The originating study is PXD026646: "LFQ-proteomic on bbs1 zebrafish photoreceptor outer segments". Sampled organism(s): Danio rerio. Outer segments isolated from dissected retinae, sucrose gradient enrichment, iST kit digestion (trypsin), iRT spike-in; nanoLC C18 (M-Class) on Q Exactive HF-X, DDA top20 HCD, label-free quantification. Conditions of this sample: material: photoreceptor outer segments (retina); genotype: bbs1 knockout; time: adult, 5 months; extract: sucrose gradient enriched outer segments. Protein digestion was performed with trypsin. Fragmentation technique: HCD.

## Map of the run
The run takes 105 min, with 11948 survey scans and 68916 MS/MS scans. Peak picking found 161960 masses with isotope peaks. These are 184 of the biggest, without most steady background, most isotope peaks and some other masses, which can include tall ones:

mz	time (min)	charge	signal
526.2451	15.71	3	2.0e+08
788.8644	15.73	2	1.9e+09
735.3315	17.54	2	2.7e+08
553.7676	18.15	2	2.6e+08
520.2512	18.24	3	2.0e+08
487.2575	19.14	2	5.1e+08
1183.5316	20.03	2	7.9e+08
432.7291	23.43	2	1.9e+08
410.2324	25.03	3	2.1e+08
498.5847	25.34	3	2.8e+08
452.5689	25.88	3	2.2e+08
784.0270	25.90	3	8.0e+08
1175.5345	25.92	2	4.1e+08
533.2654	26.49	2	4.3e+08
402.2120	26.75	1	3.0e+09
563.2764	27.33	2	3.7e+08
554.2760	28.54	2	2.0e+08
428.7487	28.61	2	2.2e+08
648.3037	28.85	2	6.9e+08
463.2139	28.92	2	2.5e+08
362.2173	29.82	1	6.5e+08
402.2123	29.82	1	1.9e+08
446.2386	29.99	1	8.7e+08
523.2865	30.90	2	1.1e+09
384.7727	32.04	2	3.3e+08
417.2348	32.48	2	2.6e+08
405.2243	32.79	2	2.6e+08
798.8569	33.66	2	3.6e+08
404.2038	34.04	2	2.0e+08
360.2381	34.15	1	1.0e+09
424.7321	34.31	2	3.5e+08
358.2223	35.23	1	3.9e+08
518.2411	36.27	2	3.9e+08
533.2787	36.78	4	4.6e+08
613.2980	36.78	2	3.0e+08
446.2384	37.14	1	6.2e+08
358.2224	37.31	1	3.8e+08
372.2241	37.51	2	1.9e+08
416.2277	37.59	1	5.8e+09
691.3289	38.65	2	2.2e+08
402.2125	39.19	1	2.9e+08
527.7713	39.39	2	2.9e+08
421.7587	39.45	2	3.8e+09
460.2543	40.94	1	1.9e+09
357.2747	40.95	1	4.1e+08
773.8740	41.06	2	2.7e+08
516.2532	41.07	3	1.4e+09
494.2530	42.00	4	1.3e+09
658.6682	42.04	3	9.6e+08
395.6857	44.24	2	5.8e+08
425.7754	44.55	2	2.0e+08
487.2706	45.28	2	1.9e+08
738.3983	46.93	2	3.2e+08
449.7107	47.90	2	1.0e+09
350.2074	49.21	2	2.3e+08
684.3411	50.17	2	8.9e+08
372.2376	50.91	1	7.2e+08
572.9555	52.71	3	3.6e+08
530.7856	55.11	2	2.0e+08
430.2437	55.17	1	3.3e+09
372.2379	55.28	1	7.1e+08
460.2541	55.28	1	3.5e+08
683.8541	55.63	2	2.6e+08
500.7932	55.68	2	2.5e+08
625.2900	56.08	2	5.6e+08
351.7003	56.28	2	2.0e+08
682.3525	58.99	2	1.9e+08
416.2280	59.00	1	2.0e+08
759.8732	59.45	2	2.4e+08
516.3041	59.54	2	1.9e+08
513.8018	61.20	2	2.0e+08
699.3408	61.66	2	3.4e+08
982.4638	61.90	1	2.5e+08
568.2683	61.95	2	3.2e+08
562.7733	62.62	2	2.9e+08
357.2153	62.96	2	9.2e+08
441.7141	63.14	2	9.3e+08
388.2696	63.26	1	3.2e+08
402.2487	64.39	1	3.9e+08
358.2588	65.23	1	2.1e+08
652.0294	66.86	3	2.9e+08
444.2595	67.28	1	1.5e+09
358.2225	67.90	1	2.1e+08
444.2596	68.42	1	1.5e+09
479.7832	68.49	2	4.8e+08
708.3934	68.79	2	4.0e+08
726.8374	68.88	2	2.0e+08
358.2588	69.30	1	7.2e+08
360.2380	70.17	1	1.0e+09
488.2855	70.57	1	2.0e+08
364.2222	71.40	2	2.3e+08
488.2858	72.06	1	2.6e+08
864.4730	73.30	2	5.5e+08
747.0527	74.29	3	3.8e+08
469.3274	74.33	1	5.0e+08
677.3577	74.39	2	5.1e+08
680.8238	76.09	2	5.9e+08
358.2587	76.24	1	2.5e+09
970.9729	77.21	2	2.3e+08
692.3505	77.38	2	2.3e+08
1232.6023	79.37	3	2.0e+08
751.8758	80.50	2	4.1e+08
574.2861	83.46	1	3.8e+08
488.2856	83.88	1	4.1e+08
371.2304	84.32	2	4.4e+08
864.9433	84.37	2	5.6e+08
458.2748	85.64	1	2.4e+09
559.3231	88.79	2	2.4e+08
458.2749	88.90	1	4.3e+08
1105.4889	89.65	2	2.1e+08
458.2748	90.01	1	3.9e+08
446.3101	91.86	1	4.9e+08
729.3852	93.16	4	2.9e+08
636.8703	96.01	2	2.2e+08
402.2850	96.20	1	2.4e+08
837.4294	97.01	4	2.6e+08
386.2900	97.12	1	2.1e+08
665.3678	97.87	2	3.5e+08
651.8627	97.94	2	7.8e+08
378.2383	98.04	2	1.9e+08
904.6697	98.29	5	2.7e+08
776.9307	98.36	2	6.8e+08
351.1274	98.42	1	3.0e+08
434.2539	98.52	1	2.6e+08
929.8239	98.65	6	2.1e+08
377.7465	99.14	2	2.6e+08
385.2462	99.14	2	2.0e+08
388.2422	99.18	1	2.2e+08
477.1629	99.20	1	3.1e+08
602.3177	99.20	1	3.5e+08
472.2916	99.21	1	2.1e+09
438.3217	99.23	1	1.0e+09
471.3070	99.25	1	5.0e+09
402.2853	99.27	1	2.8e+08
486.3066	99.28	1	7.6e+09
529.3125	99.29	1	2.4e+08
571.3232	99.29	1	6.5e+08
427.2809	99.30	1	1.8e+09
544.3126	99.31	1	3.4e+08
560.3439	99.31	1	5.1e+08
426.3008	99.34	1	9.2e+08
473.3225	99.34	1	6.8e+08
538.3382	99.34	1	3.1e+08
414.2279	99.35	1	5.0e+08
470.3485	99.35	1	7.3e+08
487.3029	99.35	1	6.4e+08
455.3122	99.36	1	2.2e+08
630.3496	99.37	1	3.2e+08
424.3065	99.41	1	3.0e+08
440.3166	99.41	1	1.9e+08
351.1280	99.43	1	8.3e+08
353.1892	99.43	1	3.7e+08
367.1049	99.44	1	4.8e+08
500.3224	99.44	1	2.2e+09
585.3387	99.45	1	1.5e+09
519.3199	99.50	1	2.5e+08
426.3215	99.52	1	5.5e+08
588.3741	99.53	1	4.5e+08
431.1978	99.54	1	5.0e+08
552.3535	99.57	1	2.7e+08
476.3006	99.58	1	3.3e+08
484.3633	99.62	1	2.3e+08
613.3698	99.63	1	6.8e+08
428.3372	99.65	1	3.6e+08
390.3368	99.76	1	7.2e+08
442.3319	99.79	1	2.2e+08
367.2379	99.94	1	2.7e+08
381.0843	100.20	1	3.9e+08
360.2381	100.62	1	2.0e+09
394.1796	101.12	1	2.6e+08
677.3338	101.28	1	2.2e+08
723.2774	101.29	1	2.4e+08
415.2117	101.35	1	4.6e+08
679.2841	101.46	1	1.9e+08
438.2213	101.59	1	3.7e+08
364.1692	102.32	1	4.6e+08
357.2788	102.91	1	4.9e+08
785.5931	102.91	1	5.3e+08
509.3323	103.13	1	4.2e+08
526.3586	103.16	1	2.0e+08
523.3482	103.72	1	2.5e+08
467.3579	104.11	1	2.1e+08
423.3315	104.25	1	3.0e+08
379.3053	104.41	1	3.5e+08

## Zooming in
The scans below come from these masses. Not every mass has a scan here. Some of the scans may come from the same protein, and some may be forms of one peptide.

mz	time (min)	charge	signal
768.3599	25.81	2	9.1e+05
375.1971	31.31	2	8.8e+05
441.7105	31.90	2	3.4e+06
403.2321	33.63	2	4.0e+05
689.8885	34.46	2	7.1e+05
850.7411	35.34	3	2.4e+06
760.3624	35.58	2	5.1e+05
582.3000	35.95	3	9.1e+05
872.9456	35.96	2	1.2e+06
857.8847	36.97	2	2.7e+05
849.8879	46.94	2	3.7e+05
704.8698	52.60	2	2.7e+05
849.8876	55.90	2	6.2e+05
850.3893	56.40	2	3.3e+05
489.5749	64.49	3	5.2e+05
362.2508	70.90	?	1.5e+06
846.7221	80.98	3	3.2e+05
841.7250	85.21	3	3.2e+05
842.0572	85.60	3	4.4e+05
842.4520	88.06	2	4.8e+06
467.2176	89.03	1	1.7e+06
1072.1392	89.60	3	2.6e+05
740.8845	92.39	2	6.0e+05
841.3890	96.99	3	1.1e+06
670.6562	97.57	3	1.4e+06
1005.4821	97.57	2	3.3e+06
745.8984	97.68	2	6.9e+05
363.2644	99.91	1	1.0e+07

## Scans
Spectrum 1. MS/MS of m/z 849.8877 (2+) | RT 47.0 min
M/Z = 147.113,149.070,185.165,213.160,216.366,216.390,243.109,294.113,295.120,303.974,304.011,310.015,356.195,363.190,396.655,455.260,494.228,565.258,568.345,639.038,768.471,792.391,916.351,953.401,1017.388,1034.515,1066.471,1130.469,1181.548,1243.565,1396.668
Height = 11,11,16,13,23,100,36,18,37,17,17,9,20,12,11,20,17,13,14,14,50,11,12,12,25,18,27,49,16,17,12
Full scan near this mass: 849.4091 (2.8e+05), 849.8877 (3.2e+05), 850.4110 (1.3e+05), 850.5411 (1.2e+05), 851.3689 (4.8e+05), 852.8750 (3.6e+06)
Possible identities: {"SNTGSAM(+15.99)LEQVAMTDK": "firm"}
Identified fragments: {"147.113": "y1+", "363.190": "y3+", "494.228": "y4+", "565.258": "y5+", "792.391": "y7+", "1034.515": "y9+", "1181.548": "y10+", "1396.668": "y13+"}
Probable second peptide in the scan: VINQILTEM(+15.99)DGM(+15.99)SSK, 2+, precursor 849.41. Ions: b2+ 213.160, b4+ 455.260, b5+ 568.345, y9+ 1017.388, y10+ 1130.469

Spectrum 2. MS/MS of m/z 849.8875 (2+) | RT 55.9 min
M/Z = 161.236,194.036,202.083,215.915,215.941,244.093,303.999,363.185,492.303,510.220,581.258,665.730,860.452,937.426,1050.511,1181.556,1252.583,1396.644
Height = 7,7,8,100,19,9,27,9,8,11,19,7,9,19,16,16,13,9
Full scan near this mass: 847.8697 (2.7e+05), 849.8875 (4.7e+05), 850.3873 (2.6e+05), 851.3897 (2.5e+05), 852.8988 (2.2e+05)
The same precursor as scan 1, but 9 min later. A modification may sit on another residue here, which would move the fragments between the two sites. The peaks in common include scan 1's y3+, y10+ and y13+.
Possible identities: {"SNTGSAMLEQVAM(+15.99)TDK": "firm"}
Identified fragments: {"202.083": "b2+", "363.185": "y3+", "510.220": "y4+", "581.258": "y5+", "937.426": "y8+", "1050.511": "y9+", "1181.556": "y10+", "1252.583": "y11+", "1396.644": "y13+"}

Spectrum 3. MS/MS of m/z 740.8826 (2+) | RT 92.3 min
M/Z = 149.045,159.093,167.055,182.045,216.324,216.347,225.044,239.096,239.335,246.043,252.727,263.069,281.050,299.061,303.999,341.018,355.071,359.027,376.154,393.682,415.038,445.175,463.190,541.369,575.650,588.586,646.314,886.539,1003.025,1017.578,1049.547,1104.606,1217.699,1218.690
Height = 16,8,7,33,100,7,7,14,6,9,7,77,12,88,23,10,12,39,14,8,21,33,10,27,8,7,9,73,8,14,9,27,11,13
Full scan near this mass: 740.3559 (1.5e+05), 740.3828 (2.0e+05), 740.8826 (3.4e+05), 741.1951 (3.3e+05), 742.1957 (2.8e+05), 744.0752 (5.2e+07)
Possible identities: {"DM(+15.99)ISMPTFPVVVK via the M+1 peak": "good"}
Identified fragments: {"263.069": "b2+", "376.154": "b3+", "445.175": "b4-H2O+", "463.190": "b4+", "541.369": "y5+", "886.539": "y8+", "1017.578": "y9+", "1104.606": "y10+", "1217.699": "y11+"}

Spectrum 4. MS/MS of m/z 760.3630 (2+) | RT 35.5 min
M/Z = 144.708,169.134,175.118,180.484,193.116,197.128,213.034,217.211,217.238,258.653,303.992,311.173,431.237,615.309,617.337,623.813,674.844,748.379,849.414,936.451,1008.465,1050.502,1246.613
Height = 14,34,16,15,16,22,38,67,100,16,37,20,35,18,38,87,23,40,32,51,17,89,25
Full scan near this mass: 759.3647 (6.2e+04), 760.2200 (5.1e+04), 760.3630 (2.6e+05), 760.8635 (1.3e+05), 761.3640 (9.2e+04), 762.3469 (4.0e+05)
Possible identities: {"GDTPVNSTMSVGQAR": "firm"}
Identified fragments: {"169.134": "internal PV-CO", "175.118": "y1+", "197.128": "internal PV", "311.173": "internal PVN", "431.237": "y4+", "615.309": "y12-NH3++", "617.337": "y6+", "623.813": "y12++", "748.379": "y7+", "849.414": "y8+", "936.451": "y9+", "1050.502": "y10+", "1246.613": "y12+"}

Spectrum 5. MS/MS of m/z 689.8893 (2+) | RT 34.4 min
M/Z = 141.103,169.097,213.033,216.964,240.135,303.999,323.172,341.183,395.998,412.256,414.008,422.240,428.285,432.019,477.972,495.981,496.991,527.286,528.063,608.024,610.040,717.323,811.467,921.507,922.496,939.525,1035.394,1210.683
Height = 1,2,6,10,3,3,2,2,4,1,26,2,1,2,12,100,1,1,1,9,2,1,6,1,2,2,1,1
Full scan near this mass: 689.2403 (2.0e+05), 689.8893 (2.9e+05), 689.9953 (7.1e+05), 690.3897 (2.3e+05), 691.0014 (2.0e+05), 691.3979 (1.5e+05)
Possible identities: {"PAATVQPAQSPALK": "good"}
Identified fragments: {"141.103": "a2+", "169.097": "b2+", "240.135": "b3+", "323.172": "b4-H2O+", "341.183": "b4+", "422.240": "b5-H2O+", "428.285": "y4+", "811.467": "y8+", "921.507": "y9-H2O+", "922.496": "y9-NH3+", "939.525": "y9+", "1210.683": "y12+"}

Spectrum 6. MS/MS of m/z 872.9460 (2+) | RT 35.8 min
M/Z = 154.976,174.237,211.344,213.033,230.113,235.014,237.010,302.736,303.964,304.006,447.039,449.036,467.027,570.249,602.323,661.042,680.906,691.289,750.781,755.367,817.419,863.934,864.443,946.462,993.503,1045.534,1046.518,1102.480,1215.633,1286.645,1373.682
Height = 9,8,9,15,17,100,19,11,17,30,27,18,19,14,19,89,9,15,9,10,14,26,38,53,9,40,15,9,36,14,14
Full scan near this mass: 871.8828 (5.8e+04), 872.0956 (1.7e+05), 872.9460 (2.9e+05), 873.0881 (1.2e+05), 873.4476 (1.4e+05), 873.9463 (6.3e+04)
Possible identities: {"QTAASAGLVEQSPATASR": "good"}
Identified fragments: {"230.113": "b2+", "570.249": "b7-NH3+", "602.323": "y6+", "817.419": "y8+", "863.934": "parent-H2O++", "864.443": "parent-NH3++", "946.462": "y9+", "1045.534": "y10+", "1215.633": "y12+", "1286.645": "y13+", "1373.682": "y14+"}

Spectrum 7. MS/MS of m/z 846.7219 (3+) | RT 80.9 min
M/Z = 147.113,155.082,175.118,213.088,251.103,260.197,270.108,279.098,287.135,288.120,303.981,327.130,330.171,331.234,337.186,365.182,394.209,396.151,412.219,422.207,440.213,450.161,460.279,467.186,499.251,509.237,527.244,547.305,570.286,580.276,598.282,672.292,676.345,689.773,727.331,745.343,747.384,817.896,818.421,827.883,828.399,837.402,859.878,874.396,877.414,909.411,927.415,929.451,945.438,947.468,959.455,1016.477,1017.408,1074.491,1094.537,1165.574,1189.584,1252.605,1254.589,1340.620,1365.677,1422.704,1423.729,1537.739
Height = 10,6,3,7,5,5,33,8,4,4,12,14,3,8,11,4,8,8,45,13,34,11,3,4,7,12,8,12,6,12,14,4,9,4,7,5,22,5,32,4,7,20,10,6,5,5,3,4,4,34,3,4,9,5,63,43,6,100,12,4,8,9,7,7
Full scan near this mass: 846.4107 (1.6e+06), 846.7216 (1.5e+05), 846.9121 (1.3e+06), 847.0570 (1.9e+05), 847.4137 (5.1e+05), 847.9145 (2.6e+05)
Possible identities: {"DYITEVVGSSM(+15.99)PLIGEHQM(+15.99)EDR": "good"}
Identified fragments: {"175.118": "y1+", "251.103": "a2+", "279.098": "b2+", "827.883": "y15-CH4SO++", "859.878": "y15++", "877.414": "y16-CH4SO++", "909.411": "y16++", "1017.408": "y8+", "1340.620": "y11+"}
Probable second peptide in the scan: GPDGLSAFEAAESEAIK, 2+, precursor 846.41. Ions: y1+ 147.113, b2+ 155.082, y2+ 260.197, b3+ 270.108, b4+ 327.130, y3+ 331.234, b5+ 440.213, y4+ 460.279, b6+ 527.244, y5+ 547.305, b7+ 598.282, y7+ 747.384, y8+ 818.421, b9+ 874.396, y9+ 947.468, y10+ 1094.537, y11+ 1165.574, y12+ 1252.605, y14+ 1422.704, y15+ 1537.739

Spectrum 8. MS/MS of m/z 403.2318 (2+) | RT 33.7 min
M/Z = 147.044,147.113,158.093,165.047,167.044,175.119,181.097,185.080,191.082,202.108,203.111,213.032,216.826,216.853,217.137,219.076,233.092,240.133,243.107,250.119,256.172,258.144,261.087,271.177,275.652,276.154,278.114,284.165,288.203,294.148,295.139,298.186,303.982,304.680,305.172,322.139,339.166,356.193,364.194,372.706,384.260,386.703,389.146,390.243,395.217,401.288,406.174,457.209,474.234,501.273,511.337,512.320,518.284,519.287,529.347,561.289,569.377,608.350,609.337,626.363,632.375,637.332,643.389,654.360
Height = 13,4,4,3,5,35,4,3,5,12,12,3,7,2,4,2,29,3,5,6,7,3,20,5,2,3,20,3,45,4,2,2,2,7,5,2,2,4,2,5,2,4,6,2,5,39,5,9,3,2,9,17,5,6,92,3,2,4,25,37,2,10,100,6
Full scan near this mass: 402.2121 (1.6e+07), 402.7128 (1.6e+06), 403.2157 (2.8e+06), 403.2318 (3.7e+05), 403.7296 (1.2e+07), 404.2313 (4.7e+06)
Possible identities: not identified

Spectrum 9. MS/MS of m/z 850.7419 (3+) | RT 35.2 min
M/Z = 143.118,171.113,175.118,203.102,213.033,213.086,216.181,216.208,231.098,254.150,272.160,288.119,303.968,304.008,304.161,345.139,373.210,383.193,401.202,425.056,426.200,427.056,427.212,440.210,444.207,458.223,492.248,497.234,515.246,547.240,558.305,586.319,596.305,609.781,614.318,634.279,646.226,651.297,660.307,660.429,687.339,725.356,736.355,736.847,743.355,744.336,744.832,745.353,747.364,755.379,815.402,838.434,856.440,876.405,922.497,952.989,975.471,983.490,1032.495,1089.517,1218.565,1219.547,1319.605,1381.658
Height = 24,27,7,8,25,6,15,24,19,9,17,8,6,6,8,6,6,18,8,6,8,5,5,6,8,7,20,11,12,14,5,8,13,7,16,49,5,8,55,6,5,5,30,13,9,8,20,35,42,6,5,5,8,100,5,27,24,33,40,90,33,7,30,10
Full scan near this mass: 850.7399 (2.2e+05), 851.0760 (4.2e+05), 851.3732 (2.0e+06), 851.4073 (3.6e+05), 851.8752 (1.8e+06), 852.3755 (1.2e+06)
Possible identities: {"ADTDQDPGQIKPDSVPAQEQSPAR": "good"}
Identified fragments: {"175.118": "y1+", "288.119": "b3+", "492.248": "y9++", "558.305": "y5+", "646.226": "b6+", "687.339": "y6+", "755.379": "y14++", "815.402": "y7+", "952.989": "y18++", "983.490": "y9+", "1381.658": "y13+"}

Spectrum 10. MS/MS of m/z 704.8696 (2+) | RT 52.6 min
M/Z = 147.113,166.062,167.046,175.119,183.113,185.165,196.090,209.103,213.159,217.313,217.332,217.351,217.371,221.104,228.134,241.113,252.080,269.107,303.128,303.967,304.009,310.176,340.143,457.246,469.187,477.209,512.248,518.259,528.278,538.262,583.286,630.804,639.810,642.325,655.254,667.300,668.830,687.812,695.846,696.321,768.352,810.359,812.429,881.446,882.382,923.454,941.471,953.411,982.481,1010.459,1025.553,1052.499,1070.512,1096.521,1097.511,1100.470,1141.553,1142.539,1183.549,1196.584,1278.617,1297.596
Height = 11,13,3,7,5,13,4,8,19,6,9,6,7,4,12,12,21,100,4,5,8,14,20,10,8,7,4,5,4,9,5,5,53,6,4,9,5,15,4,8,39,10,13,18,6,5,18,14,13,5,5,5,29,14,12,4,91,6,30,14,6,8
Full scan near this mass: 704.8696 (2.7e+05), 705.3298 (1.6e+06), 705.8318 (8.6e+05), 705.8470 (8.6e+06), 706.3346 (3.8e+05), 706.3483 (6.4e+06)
Possible identities: {"IVVSSIYEGGAADK": "good"}
Identified fragments: {"147.113": "y1+", "185.165": "a2+", "213.159": "b2+", "518.259": "y6+", "639.810": "y13-NH3++", "810.359": "y8+", "923.454": "y9+", "1097.511": "y11+", "1196.584": "y12+", "1278.617": "y13-NH3+"}
Probable second peptide in the scan: MHAEEGLNAFYK, 2+, precursor 705.33. Ions: b2+ 269.107, y2+ 310.176, b3+ 340.143, y3+ 457.246, b4+ 469.187, y4+ 528.278, y5+ 642.325, b6+ 655.254, y7+ 812.429, b8+ 882.382, y8+ 941.471, b9+ 953.411, y9+ 1070.512, y10+ 1141.553

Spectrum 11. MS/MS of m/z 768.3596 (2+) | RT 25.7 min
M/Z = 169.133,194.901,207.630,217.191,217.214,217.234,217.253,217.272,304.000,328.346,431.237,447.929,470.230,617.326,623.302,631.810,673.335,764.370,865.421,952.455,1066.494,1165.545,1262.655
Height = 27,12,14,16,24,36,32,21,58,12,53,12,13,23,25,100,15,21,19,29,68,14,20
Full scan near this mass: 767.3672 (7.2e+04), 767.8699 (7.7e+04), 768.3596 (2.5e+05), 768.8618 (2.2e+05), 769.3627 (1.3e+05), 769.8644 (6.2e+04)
Against scan 4, this peptide measures about 15.99 Da heavier. Shared peaks include scan 4's y4+ and y6+. Shifted by that mass, divided by the ion's charge: scan 4's y7+ to 764.370, y8+ to 865.421, y9+ to 952.455, y10+ to 1066.494, y12++ to 631.810.
Possible identities: {"GDTPVNSTM(+15.99)SVGQAR": "firm"}
Identified fragments: {"431.237": "y4+", "470.230": "b5+", "617.326": "y6+", "623.302": "y12-NH3++", "631.810": "y12++", "673.335": "y13-H2O++", "764.370": "y7+", "865.421": "y8+", "952.455": "y9+", "1066.494": "y10+", "1165.545": "y11+"}

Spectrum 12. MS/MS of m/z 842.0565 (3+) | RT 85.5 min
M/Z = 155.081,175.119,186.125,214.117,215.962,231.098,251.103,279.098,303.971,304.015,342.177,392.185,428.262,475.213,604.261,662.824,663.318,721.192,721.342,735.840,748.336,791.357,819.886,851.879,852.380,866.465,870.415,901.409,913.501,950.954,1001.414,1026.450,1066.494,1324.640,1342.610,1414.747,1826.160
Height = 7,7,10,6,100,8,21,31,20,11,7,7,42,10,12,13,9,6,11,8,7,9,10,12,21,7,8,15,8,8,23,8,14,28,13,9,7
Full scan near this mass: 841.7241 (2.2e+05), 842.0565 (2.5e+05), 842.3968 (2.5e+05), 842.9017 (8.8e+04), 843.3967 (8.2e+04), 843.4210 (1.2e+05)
Possible identities: {"DYITEVVGSSM(+15.99)PLIGEHQMEDR via the M+2 peak": "good"}
Identified fragments: {"175.119": "y1+", "251.103": "a2+", "279.098": "b2+", "392.185": "b3+", "475.213": "b4-H2O+", "604.261": "b5-H2O+", "662.824": "y11++", "721.342": "b6+", "819.886": "y15-CH4SO++", "851.879": "y15++", "852.380": "y15++ isotope", "901.409": "y16++", "950.954": "y17++", "1001.414": "y8+", "1324.640": "y11+"}

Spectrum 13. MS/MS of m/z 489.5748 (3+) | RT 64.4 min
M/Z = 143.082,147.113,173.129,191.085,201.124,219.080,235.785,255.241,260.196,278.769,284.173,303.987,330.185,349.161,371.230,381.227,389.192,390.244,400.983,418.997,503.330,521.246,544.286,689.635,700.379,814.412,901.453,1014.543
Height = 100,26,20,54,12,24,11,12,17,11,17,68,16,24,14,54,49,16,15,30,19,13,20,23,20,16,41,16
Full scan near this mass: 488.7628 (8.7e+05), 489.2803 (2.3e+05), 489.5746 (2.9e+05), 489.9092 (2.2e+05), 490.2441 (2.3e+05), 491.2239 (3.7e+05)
Possible identities: {"SMFSLSNGVYPHK": "firm"}
Identified fragments: {"147.113": "y1+", "191.085": "a2+", "219.080": "b2+", "284.173": "y2+", "381.227": "y3+", "544.286": "y4+", "700.379": "y6+", "814.412": "y7+", "901.453": "y8+", "1014.543": "y9+"}

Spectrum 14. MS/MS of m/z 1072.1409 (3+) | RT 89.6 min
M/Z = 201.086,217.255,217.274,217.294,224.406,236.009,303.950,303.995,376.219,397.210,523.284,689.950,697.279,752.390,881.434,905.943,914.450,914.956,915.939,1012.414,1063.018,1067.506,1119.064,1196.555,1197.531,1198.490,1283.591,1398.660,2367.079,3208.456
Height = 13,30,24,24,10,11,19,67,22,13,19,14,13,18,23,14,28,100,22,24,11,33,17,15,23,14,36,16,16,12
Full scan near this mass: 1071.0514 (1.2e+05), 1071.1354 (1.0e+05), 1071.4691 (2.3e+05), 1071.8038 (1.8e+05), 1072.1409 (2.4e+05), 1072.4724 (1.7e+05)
Possible identities: {"DTHDDLSDLNAM(+15.99)QQESLSEWETQFTQK via the M+2 peak": "good"}
Identified fragments: {"376.219": "y3+", "523.284": "y4+", "697.279": "b6+", "752.390": "y6+", "881.434": "y7+", "1012.414": "b9+", "1067.506": "y8+", "1196.555": "y9+", "1283.591": "y10+"}

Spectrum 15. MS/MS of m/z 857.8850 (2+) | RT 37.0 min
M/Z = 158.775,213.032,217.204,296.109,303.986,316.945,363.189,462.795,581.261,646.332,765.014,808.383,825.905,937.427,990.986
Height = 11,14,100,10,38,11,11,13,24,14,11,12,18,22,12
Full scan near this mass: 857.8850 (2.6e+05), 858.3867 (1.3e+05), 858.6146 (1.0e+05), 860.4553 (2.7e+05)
Compared with scan 1, the neutral mass is about 15.99 Da heavier. The peaks in common include that scan's y3+. Shifted by that mass: scan 1's y5+ to 581.261, y7+ to 808.383.
Possible identities: {"SNTGSAM(+15.99)LEQVAM(+15.99)TDK": "good"}
Identified fragments: {"363.189": "y3+", "581.261": "y5+", "808.383": "y7+", "937.427": "y8+"}

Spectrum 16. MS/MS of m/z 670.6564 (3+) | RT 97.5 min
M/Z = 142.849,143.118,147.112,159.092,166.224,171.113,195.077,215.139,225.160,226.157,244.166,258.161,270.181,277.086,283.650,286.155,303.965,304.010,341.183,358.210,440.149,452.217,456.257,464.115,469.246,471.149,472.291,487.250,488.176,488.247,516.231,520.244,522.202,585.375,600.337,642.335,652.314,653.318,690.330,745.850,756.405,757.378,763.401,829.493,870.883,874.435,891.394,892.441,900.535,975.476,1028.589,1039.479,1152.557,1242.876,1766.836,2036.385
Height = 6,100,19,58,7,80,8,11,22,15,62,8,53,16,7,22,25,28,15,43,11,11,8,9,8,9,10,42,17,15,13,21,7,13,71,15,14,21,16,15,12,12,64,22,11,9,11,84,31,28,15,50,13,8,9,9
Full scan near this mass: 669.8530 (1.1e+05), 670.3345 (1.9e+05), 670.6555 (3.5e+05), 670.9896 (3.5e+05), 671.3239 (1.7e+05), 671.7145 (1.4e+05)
Possible identities: {"GIVWGEDTLM(+15.99)EYLENPK": "firm"}
Identified fragments: {"143.118": "a2+", "147.112": "y1+", "159.092": "imm(W)", "171.113": "b2+", "215.139": "internal TL", "226.157": "y2-H2O+", "244.166": "y2+", "258.161": "internal VW-CO", "270.181": "b3+", "277.086": "internal M(+15.99)E", "286.155": "internal VW", "341.183": "y3-NH3+", "358.210": "y3+", "440.149": "internal M(+15.99)EY", "456.257": "b4+", "469.246": "y4-H2O+", "487.250": "y4+", "488.176": "internal WGED", "520.244": "y8++", "600.337": "y5+", "642.335": "b6+", "763.401": "y6+", "870.883": "y14++", "874.435": "y7-H2O+", "892.441": "y7+", "975.476": "y8-CH4SO+", "1039.479": "y8+", "1152.557": "y9+"}

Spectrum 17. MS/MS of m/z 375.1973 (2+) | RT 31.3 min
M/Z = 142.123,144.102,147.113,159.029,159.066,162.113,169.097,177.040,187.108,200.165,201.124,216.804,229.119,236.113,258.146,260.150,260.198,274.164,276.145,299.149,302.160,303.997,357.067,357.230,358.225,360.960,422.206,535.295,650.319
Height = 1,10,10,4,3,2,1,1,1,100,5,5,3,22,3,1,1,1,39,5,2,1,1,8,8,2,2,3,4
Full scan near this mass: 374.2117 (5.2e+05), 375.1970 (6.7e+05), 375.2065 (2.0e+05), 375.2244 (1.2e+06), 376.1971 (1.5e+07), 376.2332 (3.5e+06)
Possible identities: {"VDISGMK": "good"}
Identified fragments: {"147.113": "y1+", "187.108": "a2+", "422.206": "y4+", "535.295": "y5+", "650.319": "y6+"}

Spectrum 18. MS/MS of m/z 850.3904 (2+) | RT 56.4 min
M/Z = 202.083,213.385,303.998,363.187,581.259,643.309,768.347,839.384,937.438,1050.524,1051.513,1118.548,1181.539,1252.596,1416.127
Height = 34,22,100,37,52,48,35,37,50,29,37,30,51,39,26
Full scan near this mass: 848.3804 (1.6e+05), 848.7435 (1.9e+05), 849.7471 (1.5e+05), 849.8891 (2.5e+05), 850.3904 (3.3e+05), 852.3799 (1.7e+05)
Possible identities: {"SNTGSAMLEQVAM(+15.99)TDK via the M+1 peak": "good"}
Identified fragments: {"202.083": "b2+", "363.187": "y3+", "581.259": "y5+", "937.438": "y8+", "1050.524": "y9+", "1181.539": "y10+", "1252.596": "y11+"}

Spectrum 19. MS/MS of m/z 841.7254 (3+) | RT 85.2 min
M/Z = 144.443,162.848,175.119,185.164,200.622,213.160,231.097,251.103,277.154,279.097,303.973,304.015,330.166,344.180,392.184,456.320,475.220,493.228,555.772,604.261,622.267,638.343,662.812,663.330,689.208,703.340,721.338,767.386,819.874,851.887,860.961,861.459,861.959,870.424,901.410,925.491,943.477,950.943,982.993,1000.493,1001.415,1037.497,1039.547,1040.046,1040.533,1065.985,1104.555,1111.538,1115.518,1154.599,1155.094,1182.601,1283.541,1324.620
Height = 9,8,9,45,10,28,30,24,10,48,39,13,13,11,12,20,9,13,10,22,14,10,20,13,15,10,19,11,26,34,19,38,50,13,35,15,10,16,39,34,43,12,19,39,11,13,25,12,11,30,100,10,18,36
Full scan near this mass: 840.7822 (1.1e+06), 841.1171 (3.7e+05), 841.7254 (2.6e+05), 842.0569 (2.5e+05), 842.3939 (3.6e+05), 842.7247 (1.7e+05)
Possible identities: {"DYITEVVGSSM(+15.99)PLIGEHQMEDR via the M+1 peak": "good"}
Identified fragments: {"175.119": "y1+", "251.103": "a2+", "279.097": "b2+", "330.166": "internal TEV", "344.180": "internal ITE", "392.184": "b3+", "475.220": "b4-H2O+", "493.228": "b4+", "604.261": "b5-H2O+", "622.267": "b5+", "662.812": "y11++", "703.340": "b6-H2O+", "721.338": "b6+", "819.874": "y15-CH4SO++", "851.887": "y15++", "901.410": "y16++", "950.943": "y17++", "1001.415": "y8+", "1065.985": "y19++", "1324.620": "y11+"}

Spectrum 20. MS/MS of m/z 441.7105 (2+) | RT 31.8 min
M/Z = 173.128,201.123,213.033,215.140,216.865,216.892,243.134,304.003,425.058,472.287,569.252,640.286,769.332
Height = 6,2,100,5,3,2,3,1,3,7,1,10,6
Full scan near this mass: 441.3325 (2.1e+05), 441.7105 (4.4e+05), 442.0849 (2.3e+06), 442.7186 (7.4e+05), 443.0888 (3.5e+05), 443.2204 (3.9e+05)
Possible identities: {"IEASFC(+57.02)R": "firm"}
Identified fragments: {"215.140": "a2+", "243.134": "b2+", "569.252": "y4+", "640.286": "y5+", "769.332": "y6+"}

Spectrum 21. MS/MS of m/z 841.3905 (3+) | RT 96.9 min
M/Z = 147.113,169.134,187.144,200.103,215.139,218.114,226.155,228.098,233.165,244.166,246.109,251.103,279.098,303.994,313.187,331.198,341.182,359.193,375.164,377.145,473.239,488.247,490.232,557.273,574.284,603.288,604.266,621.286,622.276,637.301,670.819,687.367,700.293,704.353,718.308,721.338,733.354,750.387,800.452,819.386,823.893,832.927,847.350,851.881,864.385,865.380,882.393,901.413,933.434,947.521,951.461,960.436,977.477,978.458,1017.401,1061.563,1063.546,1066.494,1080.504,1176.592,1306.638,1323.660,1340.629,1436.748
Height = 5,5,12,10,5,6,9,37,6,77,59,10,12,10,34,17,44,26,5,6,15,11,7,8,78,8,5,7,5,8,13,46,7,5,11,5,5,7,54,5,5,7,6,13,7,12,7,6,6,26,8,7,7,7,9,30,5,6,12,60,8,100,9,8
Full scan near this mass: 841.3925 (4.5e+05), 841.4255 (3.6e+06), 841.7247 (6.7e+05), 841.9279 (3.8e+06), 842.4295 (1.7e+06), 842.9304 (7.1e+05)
Against scan 7, the neutral mass is about 15.99 Da lighter. Shared peaks include scan 7's b2+, y8+ and y11+. Moved by the same mass, divided by the ion's charge: scan 7's y15++ to 851.881, y16++ to 901.413.
Possible identities: {"DYITEVVGSSMPLIGEHQM(+15.99)EDR": "good"}
Identified fragments: {"251.103": "a2+", "279.098": "b2+", "604.266": "b5-H2O+", "622.276": "b5+", "670.819": "y11++", "721.338": "b6+", "851.881": "y15++", "901.413": "y16++", "1017.401": "y8+", "1066.494": "y9-CH4SO+", "1340.629": "y11+"}
Probable second peptide in the scan: SGTIFDNFLITNDPK, 2+, precursor 841.43. Ions: y1+ 147.113, y2+ 244.166, b3+ 246.109, b4+ 359.193, y4+ 473.239, y5+ 574.284, b6+ 621.286, y6+ 687.367, y7+ 800.452, y8+ 947.521, y9+ 1061.563, y10+ 1176.592, b12+ 1323.660, y12+ 1436.748

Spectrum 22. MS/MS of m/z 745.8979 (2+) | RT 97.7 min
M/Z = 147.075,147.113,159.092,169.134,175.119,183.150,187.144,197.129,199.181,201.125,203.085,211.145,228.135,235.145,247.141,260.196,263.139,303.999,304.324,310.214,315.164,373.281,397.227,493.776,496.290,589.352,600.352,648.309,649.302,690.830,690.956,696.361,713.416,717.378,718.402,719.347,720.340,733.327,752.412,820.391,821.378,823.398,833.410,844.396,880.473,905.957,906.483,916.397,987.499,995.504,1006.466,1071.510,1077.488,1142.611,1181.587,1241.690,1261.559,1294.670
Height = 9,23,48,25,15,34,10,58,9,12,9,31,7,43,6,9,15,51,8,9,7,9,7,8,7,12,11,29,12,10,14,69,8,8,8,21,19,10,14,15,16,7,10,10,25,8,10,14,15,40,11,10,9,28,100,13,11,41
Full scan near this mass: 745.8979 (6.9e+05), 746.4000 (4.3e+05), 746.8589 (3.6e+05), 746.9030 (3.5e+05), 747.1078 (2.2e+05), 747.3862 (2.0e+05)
Possible identities: {"VPIWDQYSELLK": "firm"}
Identified fragments: {"147.113": "y1+", "159.092": "imm(W)", "169.134": "a2+", "183.150": "internal PI-CO", "197.129": "b2+", "211.145": "internal PI", "260.196": "y2+", "310.214": "b3+", "373.281": "y3+", "496.290": "b4+", "589.352": "y5+", "696.361": "y11++", "752.412": "y6+", "880.473": "y7+", "995.504": "y8+", "1181.587": "y9+", "1294.670": "y10+"}

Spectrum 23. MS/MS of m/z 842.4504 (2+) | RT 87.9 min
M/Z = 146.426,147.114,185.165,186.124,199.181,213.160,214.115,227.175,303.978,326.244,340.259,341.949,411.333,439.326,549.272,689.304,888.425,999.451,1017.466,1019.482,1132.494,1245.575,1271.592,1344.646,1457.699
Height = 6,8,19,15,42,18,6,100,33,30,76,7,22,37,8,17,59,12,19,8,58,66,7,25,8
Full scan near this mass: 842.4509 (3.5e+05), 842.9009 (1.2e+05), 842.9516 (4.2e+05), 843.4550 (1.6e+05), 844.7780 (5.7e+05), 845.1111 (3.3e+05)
Possible identities: {"ILLVIDEPQNDWTK": "firm"}
Identified fragments: {"147.114": "y1+", "185.165": "internal LV-CO", "199.181": "a2+", "213.160": "internal LV", "227.175": "b2+", "326.244": "internal LLV", "340.259": "b3+", "411.333": "a4+", "439.326": "b4+", "549.272": "y4+", "888.425": "y7+", "999.451": "y8-H2O+", "1017.466": "y8+", "1132.494": "y9+", "1245.575": "y10+", "1344.646": "y11+"}

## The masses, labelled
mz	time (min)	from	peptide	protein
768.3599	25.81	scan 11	GDTPVNSTM(+15.99)SVGQAR	gng3
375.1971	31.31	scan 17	VDISGMK	rpl6
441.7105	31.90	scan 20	IEASFC(+57.02)R	gng3
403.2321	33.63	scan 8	unassigned	-
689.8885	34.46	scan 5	PAATVQPAQSPALK	syn2b
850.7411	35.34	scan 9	ADTDQDPGQIKPDSVPAQEQSPAR	syn2b
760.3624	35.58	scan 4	GDTPVNSTMSVGQAR	gng3
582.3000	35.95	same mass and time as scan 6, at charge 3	QTAASAGLVEQSPATASR	syn2b
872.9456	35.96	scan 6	QTAASAGLVEQSPATASR	syn2b
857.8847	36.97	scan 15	SNTGSAM(+15.99)LEQVAM(+15.99)TDK	syn2b
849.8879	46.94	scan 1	SNTGSAM(+15.99)LEQVAMTDK	syn2b
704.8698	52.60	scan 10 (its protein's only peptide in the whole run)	IVVSSIYEGGAADK	ush1c (rests on one peptide)
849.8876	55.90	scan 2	SNTGSAMLEQVAM(+15.99)TDK	syn2b
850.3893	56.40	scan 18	SNTGSAMLEQVAM(+15.99)TDK via the M+1 peak	syn2b
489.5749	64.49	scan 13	SMFSLSNGVYPHK	rpl6
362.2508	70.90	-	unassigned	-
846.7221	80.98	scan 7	DYITEVVGSSM(+15.99)PLIGEHQM(+15.99)EDR	syn2b
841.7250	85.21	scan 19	DYITEVVGSSM(+15.99)PLIGEHQMEDR via the M+1 peak	syn2b
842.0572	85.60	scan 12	DYITEVVGSSM(+15.99)PLIGEHQMEDR via the M+2 peak	syn2b
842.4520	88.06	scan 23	ILLVIDEPQNDWTK	syn2b
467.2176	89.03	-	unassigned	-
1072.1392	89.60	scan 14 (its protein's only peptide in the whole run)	DTHDDLSDLNAM(+15.99)QQESLSEWETQFTQK via the M+2 peak	pgrmc1 (rests on one peptide)
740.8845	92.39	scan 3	DM(+15.99)ISMPTFPVVVK via the M+1 peak	syn2b
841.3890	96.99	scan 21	DYITEVVGSSMPLIGEHQM(+15.99)EDR	syn2b
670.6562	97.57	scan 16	GIVWGEDTLM(+15.99)EYLENPK	cyc
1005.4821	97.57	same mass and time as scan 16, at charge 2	GIVWGEDTLM(+15.99)EYLENPK	cyc
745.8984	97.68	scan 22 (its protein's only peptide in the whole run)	VPIWDQYSELLK	fuom (rests on one peptide)
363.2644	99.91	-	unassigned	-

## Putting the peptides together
- Scans 1, 2, 3, 5, 6, 7, 9, 12, 15, 18, 19, 21 and 23: 7 peptides of Synapsin-2b isoform X1 (syn2b, A0AC58GR37). These scans cover residues 87-104, 108-121, 250-262, 330-345, 375-396, 422-435 and 548-571 of its 688 residues.
- Scans 4, 11 and 20: 2 peptides of Guanine nucleotide-binding protein subunit gamma (gng3, Q90Z40). These scans cover residues 3-17 and 25-31 of its 75 residues.
- Scans 13 and 17: 2 peptides of Large ribosomal subunit protein eL6 (rpl6, Q567N5). These scans cover residues 178-184 and 250-262 of its 265 residues.